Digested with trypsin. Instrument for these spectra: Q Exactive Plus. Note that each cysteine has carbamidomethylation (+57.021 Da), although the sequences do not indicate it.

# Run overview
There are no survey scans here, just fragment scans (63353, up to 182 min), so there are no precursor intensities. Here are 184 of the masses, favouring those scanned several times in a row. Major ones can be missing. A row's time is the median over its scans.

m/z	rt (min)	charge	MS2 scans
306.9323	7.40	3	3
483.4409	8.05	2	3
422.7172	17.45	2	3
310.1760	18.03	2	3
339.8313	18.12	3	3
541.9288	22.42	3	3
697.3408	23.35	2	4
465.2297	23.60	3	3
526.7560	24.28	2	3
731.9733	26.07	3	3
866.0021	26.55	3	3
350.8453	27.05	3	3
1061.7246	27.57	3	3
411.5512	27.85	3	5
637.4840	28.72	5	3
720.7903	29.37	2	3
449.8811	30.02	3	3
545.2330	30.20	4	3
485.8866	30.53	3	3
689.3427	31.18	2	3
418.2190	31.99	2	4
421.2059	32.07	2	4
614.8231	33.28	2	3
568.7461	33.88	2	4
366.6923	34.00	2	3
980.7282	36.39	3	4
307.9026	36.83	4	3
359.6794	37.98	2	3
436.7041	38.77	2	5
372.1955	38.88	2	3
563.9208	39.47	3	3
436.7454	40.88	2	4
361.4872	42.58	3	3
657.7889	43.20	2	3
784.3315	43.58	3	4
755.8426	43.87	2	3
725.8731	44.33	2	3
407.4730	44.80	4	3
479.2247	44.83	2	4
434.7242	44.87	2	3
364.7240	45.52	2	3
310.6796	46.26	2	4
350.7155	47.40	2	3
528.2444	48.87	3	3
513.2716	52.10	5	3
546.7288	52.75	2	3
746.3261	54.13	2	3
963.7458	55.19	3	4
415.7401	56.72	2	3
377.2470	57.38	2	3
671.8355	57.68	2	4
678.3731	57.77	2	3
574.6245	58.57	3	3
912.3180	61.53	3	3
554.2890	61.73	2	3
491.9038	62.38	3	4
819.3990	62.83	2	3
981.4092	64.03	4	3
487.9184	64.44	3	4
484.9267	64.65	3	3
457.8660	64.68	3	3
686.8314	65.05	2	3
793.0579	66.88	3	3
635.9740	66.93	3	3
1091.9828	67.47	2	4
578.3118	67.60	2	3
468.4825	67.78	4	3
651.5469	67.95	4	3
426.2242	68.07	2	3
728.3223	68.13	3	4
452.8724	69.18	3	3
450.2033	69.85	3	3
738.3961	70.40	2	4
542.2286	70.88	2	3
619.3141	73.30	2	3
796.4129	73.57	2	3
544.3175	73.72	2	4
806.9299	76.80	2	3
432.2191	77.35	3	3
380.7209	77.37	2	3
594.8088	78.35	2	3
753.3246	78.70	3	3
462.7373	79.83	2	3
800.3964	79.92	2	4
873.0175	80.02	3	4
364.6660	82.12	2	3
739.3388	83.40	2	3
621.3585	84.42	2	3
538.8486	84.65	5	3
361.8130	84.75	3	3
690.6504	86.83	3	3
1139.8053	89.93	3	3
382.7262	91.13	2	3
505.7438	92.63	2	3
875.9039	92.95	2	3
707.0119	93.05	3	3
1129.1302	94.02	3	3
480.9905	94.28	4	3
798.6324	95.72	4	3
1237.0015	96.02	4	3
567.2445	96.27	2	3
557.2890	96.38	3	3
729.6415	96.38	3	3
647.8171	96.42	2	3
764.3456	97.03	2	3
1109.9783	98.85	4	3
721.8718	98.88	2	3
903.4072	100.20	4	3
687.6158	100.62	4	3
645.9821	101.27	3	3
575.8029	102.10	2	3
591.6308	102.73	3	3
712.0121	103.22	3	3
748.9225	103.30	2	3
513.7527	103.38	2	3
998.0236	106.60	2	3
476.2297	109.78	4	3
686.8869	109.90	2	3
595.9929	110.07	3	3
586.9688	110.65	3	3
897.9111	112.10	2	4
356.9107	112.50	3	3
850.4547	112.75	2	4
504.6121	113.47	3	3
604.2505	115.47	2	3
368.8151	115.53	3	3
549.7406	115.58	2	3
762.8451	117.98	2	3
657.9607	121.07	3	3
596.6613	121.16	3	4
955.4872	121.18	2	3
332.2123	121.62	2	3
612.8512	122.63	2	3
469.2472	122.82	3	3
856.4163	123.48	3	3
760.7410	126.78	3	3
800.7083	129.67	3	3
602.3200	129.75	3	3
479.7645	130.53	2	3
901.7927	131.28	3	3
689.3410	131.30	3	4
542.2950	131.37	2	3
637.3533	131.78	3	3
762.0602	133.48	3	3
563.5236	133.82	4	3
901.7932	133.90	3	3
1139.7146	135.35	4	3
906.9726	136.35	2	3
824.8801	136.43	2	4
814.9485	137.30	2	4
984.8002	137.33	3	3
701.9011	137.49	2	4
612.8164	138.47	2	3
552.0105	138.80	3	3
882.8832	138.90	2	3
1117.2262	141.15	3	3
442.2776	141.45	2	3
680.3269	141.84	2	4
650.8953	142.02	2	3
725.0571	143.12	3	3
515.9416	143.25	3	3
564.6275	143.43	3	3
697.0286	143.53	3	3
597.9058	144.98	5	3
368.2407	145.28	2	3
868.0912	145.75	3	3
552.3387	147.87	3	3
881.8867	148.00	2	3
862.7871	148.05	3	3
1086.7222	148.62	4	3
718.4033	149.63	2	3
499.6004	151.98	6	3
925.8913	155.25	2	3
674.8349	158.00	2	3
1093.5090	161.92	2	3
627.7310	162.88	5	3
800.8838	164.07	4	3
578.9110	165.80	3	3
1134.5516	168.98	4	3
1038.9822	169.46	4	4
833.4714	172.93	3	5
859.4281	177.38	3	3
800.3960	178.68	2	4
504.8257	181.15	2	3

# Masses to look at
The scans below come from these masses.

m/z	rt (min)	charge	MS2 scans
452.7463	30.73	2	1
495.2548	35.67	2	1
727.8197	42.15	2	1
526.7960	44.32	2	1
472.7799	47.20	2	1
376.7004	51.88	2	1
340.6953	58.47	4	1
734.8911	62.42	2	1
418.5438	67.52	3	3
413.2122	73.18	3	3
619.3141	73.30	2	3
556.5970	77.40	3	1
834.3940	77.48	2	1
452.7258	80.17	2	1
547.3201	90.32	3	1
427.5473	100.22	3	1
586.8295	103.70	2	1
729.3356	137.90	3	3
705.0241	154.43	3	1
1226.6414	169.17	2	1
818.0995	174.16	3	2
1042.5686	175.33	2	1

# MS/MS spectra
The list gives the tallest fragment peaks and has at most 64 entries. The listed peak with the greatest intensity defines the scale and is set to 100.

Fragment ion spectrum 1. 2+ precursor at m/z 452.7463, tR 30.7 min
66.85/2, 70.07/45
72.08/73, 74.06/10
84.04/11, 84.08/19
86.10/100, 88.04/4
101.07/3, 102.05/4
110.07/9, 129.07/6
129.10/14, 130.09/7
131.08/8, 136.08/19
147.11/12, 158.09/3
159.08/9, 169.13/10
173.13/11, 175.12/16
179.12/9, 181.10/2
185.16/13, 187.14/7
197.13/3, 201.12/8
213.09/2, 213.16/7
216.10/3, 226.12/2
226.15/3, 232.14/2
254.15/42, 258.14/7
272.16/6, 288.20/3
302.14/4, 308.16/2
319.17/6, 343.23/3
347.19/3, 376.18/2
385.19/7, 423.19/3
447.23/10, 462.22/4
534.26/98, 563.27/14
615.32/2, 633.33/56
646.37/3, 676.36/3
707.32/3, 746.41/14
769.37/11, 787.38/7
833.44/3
Annotation:
175.12  y1
232.14  y2
319.17  y3
447.23  y4
534.26  y5
633.33  y6
746.41  y7
833.44  y8
159.08  b2
272.16  b3
158.09  y1-NH3
302.14  y3-NH3
615.32  y6-H2O
308.16  y6-H2O++
254.15  b3-H2O
131.08  a2
173.13  internal SL-CO
185.16  internal LV-CO
201.12  internal SL
213.16  internal LV
216.10  internal SQ
72.08  immonium V
84.04  immonium Q-NH3
86.10  immonium L/I
101.07  immonium Q
Top candidate: ASLVSQSGR
Conf.: confident, 99%

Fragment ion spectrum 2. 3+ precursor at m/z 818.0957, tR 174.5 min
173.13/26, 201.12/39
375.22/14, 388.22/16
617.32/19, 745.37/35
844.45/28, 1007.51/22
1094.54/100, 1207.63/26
Annotation:
375.22  y3
617.32  y5
745.37  y6
844.45  y7
1007.51  y8
1094.54  y9
1207.63  y10
201.12  b2
173.13  a2
Top candidate: SLSQLFN[Deamidated]GLGNLLSYVQNQVEK
Conf.: likely, 75%
Next best: SLSQLFNGLGN[Deamidated]LLSYVQNQVEK - unlikely, 10%

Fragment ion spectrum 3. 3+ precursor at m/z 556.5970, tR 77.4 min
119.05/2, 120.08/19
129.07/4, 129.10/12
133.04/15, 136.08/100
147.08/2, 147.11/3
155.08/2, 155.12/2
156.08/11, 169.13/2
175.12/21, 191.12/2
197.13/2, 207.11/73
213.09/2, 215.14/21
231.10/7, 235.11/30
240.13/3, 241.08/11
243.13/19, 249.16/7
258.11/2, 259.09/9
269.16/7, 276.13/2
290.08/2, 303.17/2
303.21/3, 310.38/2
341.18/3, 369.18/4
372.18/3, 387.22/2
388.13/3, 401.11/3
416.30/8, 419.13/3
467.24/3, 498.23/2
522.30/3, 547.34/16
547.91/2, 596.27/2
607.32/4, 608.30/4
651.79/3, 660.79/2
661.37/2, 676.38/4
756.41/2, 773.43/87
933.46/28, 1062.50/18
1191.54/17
Annotation:
175.12  y1
303.21  y2
416.30  y3
547.34  y4
676.38  y5
773.43  y6
387.22  y6++
933.46  y7
467.24  y7++
1062.50  y8
1191.54  y9
596.27  y9++
660.79  y10++
235.11  b2
756.41  y6-NH3
651.79  y10-H2O++
207.11  a2
215.14  internal LE-CO
231.10  internal EE-CO
241.08  internal EE-H2O
243.13  internal LE
259.09  internal EE
290.08  internal EC
372.18  internal LEE
388.13  internal EEE
133.04  immonium C(cam)
136.08  immonium Y
Top candidate: AYLEEECPEMLKR
Conf.: confident, 99%

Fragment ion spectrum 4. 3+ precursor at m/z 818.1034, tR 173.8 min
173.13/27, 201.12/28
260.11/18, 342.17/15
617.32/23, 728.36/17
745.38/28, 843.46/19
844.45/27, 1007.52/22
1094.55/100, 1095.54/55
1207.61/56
Annotation:
617.32  y5
745.38  y6
844.45  y7
1007.52  y8
1094.55  y9
201.12  b2
728.36  y6-NH3
173.13  a2
342.17  internal VQN
Top candidate: SLSQLFNGLGNLLSYVQNQVEK via the M+1 peak
Conf.: probable, 85%

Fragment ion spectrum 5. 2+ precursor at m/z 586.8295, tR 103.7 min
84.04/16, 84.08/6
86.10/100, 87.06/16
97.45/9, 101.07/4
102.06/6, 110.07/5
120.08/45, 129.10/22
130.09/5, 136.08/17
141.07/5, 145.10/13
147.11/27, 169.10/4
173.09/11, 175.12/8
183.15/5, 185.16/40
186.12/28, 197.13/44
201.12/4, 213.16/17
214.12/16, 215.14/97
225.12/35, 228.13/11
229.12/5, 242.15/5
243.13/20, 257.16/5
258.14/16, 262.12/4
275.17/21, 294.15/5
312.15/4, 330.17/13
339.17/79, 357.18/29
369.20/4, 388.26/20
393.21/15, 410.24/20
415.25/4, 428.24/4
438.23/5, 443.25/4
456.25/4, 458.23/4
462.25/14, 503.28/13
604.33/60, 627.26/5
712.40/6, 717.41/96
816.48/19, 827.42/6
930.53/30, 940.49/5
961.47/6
Annotation:
147.11  y1
275.17  y2
388.26  y3
503.28  y4
604.33  y5
717.41  y6
816.48  y7
930.53  y8
243.13  b2
357.18  b3
456.25  b4
129.10  y1-H2O
130.09  y1-NH3
257.16  y2-H2O
258.14  y2-NH3
225.12  b2-H2O
339.17  b3-H2O
438.23  b4-H2O
102.06  a1
215.14  a2
185.16  internal VL-CO
186.12  internal NV-CO
201.12  internal DL-CO
213.16  internal VL
214.12  internal NV
228.13  internal LN
229.12  internal DL
242.15  internal LQ
312.15  internal LTD-H2O
330.17  internal LTD
443.25  internal LTDL
458.23  internal TDLQ
84.04  immonium E-H2O
84.08  immonium K-NH3
86.10  immonium L/I
87.06  immonium N
101.07  immonium Q
Top candidate: ELNVLTDLQK
Conf.: confident, 99%

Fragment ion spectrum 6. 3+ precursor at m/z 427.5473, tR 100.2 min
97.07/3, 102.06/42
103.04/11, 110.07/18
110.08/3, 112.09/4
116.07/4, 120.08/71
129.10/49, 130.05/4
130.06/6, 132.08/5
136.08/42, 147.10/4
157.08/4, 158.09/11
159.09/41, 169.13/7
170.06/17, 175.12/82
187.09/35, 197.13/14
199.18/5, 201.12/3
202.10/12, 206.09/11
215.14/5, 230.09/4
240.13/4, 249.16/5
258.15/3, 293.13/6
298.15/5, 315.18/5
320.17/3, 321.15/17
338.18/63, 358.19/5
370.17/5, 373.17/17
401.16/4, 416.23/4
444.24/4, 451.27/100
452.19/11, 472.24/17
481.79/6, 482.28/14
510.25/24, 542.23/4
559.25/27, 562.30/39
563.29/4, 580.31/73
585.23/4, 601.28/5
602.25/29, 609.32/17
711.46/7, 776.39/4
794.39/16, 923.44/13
Annotation:
175.12  y1
338.18  y2
451.27  y3
580.31  y4
923.44  y7
230.09  b1
358.19  b2
602.25  b4
158.09  y1-NH3
320.17  y2-H2O
321.15  y2-NH3
562.30  y4-H2O
776.39  y6-H2O
585.23  b4-NH3
202.10  a1
240.13  internal KE-H2O
258.15  internal KE
373.17  internal KED
472.24  internal KEDV
102.06  immonium E
112.09  immonium R-NH3
136.08  immonium Y
159.09  immonium W
Top candidate: [Carbamyl]-WKEDVELYR
Conf.: probable, 85%

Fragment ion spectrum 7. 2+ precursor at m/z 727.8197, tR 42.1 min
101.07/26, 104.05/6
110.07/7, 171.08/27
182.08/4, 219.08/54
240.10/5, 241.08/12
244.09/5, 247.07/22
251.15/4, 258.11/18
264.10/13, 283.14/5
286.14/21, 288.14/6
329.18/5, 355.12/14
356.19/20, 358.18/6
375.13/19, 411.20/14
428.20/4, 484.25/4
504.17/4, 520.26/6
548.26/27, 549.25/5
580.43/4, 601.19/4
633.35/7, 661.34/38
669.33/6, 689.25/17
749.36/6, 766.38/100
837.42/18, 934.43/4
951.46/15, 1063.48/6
Annotation:
356.19  y3
484.25  y4
669.33  y6
766.38  y7
837.42  y8
951.46  y9
247.07  b2
375.13  b3
504.17  b4
689.25  b6
749.36  y7-NH3
934.43  y9-NH3
1063.48  y10-NH3
601.19  b5-NH3
219.08  a2
240.10  internal QE-H2O
244.09  internal EN
251.15  internal HL
258.11  internal QE
283.14  internal NAP
411.20  internal PGQQ
548.26  internal PGQQH
661.34  internal PGQQHL
101.07  immonium Q
104.05  immonium M
110.07  immonium H
Top candidate: DMQENAPGQQHLS
Conf.: confident, 99%

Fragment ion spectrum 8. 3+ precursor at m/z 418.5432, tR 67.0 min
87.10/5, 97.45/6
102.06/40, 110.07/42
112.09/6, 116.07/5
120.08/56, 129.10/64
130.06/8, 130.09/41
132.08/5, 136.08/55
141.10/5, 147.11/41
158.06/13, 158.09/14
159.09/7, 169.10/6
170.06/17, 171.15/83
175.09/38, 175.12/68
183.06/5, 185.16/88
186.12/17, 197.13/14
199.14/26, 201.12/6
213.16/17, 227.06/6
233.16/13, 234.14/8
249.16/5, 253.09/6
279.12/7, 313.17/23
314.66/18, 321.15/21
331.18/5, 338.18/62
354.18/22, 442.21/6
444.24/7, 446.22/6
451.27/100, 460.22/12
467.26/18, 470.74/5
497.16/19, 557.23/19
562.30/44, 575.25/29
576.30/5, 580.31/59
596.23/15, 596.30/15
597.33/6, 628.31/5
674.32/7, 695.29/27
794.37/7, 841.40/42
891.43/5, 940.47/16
Relative to scan 6, this peptide measures about 27.01 Da lighter. Recurring here: that scan's y1, y2, y3 and y4. Shifted by that mass: scan 6's b2 to 331.18, b4 to 575.25.
Annotation:
175.12  y1
338.18  y2
451.27  y3
580.31  y4
331.18  b2
460.22  b3
575.25  b4
674.32  b5
158.09  y1-NH3
321.15  y2-NH3
562.30  y4-H2O
313.17  b2-H2O
442.21  b3-H2O
557.23  b4-H2O
279.12  b4-H2O++
175.09  a1
102.06  immonium E
112.09  immonium R-NH3
136.08  immonium Y
159.09  immonium W
Top candidate: W[Oxidation]KEDVELYR
Conf.: possible, 55%
Next best: KW[Oxidation]EDVELYR - unlikely, 15%

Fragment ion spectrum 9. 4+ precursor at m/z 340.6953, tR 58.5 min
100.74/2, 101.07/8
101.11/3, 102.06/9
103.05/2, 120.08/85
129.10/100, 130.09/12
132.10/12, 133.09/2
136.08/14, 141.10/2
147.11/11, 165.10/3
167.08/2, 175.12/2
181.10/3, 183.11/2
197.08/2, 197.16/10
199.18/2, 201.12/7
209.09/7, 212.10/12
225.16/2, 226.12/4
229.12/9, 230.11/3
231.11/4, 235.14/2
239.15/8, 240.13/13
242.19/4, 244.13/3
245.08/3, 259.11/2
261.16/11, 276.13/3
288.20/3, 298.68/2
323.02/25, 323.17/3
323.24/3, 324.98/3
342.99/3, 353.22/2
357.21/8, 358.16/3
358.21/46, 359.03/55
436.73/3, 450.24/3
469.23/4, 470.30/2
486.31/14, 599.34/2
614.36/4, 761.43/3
Annotation:
147.11  y1
261.16  y2
358.21  y3
614.36  y5
761.43  y6
242.19  b2
470.30  b4
599.34  b5
129.10  y1-H2O
130.09  y1-NH3
244.13  y2-NH3
235.14  y4-NH3++
436.73  y7-H2O++
225.16  b2-NH3
357.21  internal KLD
101.07  immonium Q
101.11  immonium K
102.06  immonium E
120.08  immonium F
Top candidate: LKLDEFQKPNK
Conf.: confident, 99%

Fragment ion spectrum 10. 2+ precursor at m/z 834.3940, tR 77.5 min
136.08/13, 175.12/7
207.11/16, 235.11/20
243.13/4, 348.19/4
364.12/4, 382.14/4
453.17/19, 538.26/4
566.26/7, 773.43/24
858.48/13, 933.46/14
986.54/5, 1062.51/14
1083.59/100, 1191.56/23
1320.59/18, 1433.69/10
Same neutral mass as scan 3, at another charge and at about the same time. Shared peaks include scan 3's b2, y1, y6, y7, y8 and y9.
Annotation:
175.12  y1
773.43  y6
933.46  y7
1062.51  y8
1191.56  y9
1320.59  y10
235.11  b2
348.19  b3
207.11  a2
243.13  internal LE
136.08  immonium Y
Top candidate: AYLEEECPEMLKR
Conf.: confident, 99%

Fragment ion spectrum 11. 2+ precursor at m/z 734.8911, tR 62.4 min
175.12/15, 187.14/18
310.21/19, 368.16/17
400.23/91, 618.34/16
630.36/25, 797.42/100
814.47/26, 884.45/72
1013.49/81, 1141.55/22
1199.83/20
Annotation:
175.12  y1
400.23  y4
797.42  y8
884.45  y9
1013.49  y10
1141.55  y11
310.21  b3-H2O
187.14  a2
Top candidate: ITLQESPNSVPAGR
Conf.: probable, 90%

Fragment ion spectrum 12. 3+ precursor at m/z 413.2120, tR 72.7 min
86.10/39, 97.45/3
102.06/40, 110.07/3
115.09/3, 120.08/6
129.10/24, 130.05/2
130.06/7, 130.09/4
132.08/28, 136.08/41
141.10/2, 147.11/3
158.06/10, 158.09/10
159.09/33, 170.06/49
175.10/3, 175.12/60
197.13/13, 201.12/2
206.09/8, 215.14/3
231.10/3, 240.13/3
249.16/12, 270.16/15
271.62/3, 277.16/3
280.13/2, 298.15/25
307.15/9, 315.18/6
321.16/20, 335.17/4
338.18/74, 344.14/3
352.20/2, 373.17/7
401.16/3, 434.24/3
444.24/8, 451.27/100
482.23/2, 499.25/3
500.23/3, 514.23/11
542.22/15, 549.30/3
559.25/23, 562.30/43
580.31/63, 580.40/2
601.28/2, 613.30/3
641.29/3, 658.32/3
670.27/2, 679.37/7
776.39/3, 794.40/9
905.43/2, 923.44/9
Against scan 6, this peptide measures about 43.01 Da lighter. The peaks in common include scan 6's y1, y2, y3, y4 and y7. Shifted by that mass: that scan's b2 to 315.18, b4 to 559.25.
Annotation:
175.12  y1
338.18  y2
451.27  y3
580.31  y4
679.37  y5
794.40  y6
923.44  y7
315.18  b2
158.09  b2++
559.25  b4
280.13  b4++
658.32  b5
321.16  y2-NH3
434.24  y3-NH3
562.30  y4-H2O
776.39  y6-H2O
905.43  y7-H2O
298.15  b2-NH3
542.22  b4-NH3
271.62  b4-NH3++
641.29  b5-NH3
249.16  internal LY-CO
277.16  internal LY
344.14  internal EDV
373.17  internal KED
86.10  immonium L/I
102.06  immonium E
136.08  immonium Y
159.09  immonium W
Top candidate: WKEDVELYR
Conf.: confident, 99%

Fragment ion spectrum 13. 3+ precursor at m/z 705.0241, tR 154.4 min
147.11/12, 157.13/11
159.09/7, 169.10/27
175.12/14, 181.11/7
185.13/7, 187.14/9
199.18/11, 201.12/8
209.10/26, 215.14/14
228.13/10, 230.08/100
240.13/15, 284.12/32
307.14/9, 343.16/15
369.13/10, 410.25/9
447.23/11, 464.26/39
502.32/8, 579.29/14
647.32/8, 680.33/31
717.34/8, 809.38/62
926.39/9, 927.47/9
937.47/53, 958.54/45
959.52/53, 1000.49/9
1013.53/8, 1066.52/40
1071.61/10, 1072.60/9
Annotation: nothing assigned
Top candidate: no peptide assigned

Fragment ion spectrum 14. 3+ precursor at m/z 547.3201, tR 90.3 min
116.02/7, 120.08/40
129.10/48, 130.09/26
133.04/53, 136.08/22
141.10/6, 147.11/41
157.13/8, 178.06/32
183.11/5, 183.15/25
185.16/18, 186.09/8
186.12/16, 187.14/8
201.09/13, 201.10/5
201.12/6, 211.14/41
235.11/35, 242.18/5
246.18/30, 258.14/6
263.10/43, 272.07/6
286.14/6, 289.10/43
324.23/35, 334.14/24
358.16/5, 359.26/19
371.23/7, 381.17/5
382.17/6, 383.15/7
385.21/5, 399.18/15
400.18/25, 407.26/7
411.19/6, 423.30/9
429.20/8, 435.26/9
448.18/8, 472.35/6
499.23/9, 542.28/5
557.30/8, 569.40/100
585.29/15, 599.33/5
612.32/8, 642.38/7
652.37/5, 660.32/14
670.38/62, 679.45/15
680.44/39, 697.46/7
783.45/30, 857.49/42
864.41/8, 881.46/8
Annotation:
147.11  y1
246.18  y2
359.26  y3
472.35  y4
569.40  y5
697.46  y6
857.49  y7
242.18  b2
371.23  b3
599.33  b5
670.38  b6
783.45  b7
129.10  y1-H2O
130.09  y1-NH3
680.44  y6-NH3
652.37  b6-H2O
642.38  a6
324.23  internal PII
358.16  internal EVE
423.30  internal PIIV
429.20  internal EVEA
499.23  internal ICQP
133.04  immonium C(cam)
Top candidate: LKEVEAICQPIIVK
Conf.: confident, 99%

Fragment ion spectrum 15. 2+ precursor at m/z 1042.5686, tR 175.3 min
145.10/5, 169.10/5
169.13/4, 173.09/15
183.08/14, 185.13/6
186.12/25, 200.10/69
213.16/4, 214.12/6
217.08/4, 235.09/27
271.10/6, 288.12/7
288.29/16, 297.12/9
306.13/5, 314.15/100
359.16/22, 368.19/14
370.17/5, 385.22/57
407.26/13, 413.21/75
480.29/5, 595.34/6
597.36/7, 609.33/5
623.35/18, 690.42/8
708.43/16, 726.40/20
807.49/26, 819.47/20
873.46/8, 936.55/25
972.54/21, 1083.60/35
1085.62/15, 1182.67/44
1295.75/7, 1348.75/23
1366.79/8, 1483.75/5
Annotation:
235.09  y2
306.13  y3
200.10  b2
314.15  b3
413.21  b4
623.35  b6
819.47  b8
1348.75  b13
217.08  y2-H2O
288.12  y3-H2O
359.16  y4-H2O
183.08  b2-NH3
297.12  b3-NH3
385.22  a4
145.10  internal AT-CO
173.09  internal AT
185.13  internal IA
186.12  internal NV-CO
213.16  internal LV
214.12  internal NV
407.26  internal VPLP
595.34  internal PLPVST
597.36  internal PVSTLV
Top candidate: AQNVPLPVSTLVEFVIAATD
Conf.: probable, 90%

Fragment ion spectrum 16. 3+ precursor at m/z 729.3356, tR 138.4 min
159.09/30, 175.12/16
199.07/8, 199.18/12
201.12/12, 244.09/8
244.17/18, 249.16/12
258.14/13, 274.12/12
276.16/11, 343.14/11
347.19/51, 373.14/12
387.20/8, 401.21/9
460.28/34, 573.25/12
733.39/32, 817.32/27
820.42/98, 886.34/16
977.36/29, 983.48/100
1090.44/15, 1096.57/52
Annotation:
276.16  y2
347.19  y3
460.28  y4
733.39  y6
820.42  y7
983.48  y8
1096.57  y9
201.12  b2
573.25  b5
817.32  b7
977.36  b8
1090.44  b9
258.14  y2-H2O
244.09  internal DQ
274.12  internal CI
387.20  internal SWL
159.09  immonium W
Top candidate: LSEDQEDCILYSSWLAEK
Conf.: confident, 99%

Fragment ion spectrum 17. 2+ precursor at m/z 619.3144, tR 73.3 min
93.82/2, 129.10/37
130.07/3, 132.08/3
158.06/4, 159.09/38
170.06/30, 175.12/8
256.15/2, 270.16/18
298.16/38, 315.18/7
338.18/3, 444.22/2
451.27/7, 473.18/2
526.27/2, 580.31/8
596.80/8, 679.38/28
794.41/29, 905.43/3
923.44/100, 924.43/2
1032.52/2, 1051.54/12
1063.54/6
The same neutral mass as scan 12, at another charge. The peaks in common include scan 12's b2, y1, y2, y3, y4, y5, y6 and y7.
Annotation:
175.12  y1
338.18  y2
451.27  y3
580.31  y4
679.38  y5
794.41  y6
923.44  y7
1051.54  y8
526.27  y8++
315.18  b2
444.22  b3
905.43  y7-H2O
298.16  b2-NH3
159.09  immonium W
Top candidate: WKEDVELYR
Conf.: confident, 99%

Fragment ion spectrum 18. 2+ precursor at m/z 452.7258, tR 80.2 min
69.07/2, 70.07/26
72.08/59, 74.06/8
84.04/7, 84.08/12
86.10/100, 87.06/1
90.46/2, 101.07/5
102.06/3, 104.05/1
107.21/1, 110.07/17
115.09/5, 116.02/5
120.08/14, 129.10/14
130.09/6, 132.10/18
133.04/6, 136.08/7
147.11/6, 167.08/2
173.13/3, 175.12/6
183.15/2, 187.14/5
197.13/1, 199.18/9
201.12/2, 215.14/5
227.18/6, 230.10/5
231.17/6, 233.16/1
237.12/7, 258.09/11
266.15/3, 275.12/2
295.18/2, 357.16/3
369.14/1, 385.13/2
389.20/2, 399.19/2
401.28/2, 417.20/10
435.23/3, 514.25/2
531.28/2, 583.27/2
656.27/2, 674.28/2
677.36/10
Annotation:
132.10  y1
231.17  y2
215.14  b2
417.20  b4
514.25  b5
674.28  b6
197.13  b2-H2O
399.19  b4-H2O
656.27  b6-H2O
187.14  a2
230.10  internal PC-CO
258.09  internal PC
357.16  internal PCV
70.07  immonium P
72.08  immonium V
74.06  immonium T
86.10  immonium L/I
133.04  immonium C(cam)
Top candidate: ITDSPCVL
Conf.: likely, 65%

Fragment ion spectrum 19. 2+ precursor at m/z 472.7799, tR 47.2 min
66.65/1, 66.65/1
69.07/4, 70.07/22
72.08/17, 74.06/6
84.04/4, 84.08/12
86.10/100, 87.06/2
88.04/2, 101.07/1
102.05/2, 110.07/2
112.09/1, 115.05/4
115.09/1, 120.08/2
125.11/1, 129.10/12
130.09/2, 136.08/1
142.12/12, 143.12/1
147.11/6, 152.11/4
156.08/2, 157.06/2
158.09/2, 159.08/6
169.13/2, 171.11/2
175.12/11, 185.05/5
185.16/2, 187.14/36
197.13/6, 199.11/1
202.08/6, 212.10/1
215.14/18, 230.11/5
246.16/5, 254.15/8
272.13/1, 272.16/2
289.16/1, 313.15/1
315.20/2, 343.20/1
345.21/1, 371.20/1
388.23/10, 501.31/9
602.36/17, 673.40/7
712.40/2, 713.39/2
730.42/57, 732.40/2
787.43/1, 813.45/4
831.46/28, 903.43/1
Annotation:
175.12  y1
289.16  y2
388.23  y3
501.31  y4
602.36  y5
673.40  y6
730.42  y7
831.46  y8
215.14  b2
272.16  b3
343.20  b4
158.09  y1-NH3
272.13  y2-NH3
371.20  y3-NH3
712.40  y7-H2O
713.39  y7-NH3
813.45  y8-H2O
197.13  b2-H2O
254.15  b3-H2O
187.14  a2
315.20  a4
159.08  internal TG
212.10  internal TGA-H2O
230.11  internal TGA
72.08  immonium V
74.06  immonium T
86.10  immonium L/I
87.06  immonium N
112.09  immonium R-NH3
Top candidate: ITGATIVNR
Conf.: confident, 99%

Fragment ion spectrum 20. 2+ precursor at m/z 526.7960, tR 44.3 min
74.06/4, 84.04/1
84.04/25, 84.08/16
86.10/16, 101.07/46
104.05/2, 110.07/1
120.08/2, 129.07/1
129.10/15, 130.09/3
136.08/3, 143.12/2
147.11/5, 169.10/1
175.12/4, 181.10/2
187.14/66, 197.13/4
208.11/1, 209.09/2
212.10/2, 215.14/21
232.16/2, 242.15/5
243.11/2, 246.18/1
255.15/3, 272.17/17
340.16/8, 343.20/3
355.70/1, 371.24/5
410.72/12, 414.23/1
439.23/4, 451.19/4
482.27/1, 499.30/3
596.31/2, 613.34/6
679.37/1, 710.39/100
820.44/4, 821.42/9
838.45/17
Annotation:
175.12  y1
272.17  y2
371.24  y3
499.30  y4
613.34  y5
710.39  y6
355.70  y6++
838.45  y7
215.14  b2
343.20  b3
255.15  y2-NH3
482.27  y4-NH3
596.31  y5-NH3
821.42  y7-NH3
197.13  b2-H2O
74.06  a1
187.14  a2
212.10  internal PN
242.15  internal LQ
243.11  internal NQ
340.16  internal QPN
439.23  internal PNQV
84.04  immonium Q-NH3
86.10  immonium L/I
101.07  immonium Q
Top candidate: TLQPNQVPR
Conf.: confident, 99%

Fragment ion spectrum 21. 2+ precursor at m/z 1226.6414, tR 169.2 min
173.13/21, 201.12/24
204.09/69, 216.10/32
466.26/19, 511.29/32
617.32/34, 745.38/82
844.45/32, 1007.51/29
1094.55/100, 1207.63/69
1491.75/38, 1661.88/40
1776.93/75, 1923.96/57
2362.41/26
Annotation:
617.32  y5
745.38  y6
844.45  y7
1007.51  y8
1094.55  y9
1207.63  y10
1491.75  y13
1661.88  y15
1776.93  y16
1923.96  y17
201.12  b2
511.29  b5-H2O
173.13  a2
216.10  internal SQ
Top candidate: SLSQLFN[Deamidated]GLGNLLSYVQNQVEK
Conf.: probable, 90%

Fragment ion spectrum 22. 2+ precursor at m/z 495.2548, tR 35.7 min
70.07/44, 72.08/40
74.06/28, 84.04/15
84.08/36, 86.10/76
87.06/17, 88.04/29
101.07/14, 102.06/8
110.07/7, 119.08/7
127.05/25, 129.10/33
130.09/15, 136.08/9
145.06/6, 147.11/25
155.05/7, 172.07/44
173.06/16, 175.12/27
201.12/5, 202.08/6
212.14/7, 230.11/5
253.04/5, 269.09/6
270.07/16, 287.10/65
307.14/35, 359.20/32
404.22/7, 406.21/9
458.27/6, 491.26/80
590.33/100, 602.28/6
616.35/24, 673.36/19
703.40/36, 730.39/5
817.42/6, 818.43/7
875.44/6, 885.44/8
Annotation:
175.12  y1
404.22  y4
491.26  y5
590.33  y6
703.40  y7
818.43  y8
875.44  y9
172.07  b2
287.10  b3
155.05  b2-NH3
269.09  b3-H2O
270.07  b3-NH3
87.06  a1
230.11  internal SAA
72.08  immonium V
86.10  immonium L/I
88.04  immonium D
Top candidate: NGDIVSSAAR
Conf.: confident, 99%
Probable second peptide in the scan: GDSGGPLVCK/2 at m/z 495.24, with y1 147.11, b2 173.06, y2 307.14, y3 406.21, y5 616.35, y6 673.36, y7 730.39, y8 817.42

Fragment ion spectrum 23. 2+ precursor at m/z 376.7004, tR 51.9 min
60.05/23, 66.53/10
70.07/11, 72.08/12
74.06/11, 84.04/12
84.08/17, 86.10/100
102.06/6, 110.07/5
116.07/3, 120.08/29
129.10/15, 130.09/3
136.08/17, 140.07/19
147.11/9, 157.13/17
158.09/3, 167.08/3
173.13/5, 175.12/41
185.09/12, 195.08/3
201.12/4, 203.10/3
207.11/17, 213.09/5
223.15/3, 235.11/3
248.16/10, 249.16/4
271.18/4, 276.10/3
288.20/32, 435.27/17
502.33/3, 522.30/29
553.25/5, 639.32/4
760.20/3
Annotation: nothing assigned
Top candidate: no confident match

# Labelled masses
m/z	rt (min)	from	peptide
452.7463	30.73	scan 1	ASLVSQSGR
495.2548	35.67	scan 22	NGDIVSSAAR
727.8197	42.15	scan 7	DMQENAPGQQHLS
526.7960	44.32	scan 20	TLQPNQVPR
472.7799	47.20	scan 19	ITGATIVNR
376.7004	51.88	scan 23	unknown
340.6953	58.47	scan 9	LKLDEFQKPNK
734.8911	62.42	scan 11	ITLQESPNSVPAGR
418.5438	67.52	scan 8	W[Oxidation]KEDVELYR (uncertain)
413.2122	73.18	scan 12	WKEDVELYR
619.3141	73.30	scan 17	WKEDVELYR
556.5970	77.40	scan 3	AYLEEECPEMLKR
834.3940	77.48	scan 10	AYLEEECPEMLKR
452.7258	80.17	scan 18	ITDSPCVL (uncertain)
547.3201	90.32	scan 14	LKEVEAICQPIIVK
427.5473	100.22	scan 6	[Carbamyl]-WKEDVELYR
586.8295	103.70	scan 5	ELNVLTDLQK
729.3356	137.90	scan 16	LSEDQEDCILYSSWLAEK
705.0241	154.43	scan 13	unknown
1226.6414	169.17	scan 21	SLSQLFN[Deamidated]GLGNLLSYVQNQVEK
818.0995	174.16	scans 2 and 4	SLSQLFNGLGNLLSYVQNQVEK via the M+1 peak
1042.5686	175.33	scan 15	AQNVPLPVSTLVEFVIAATD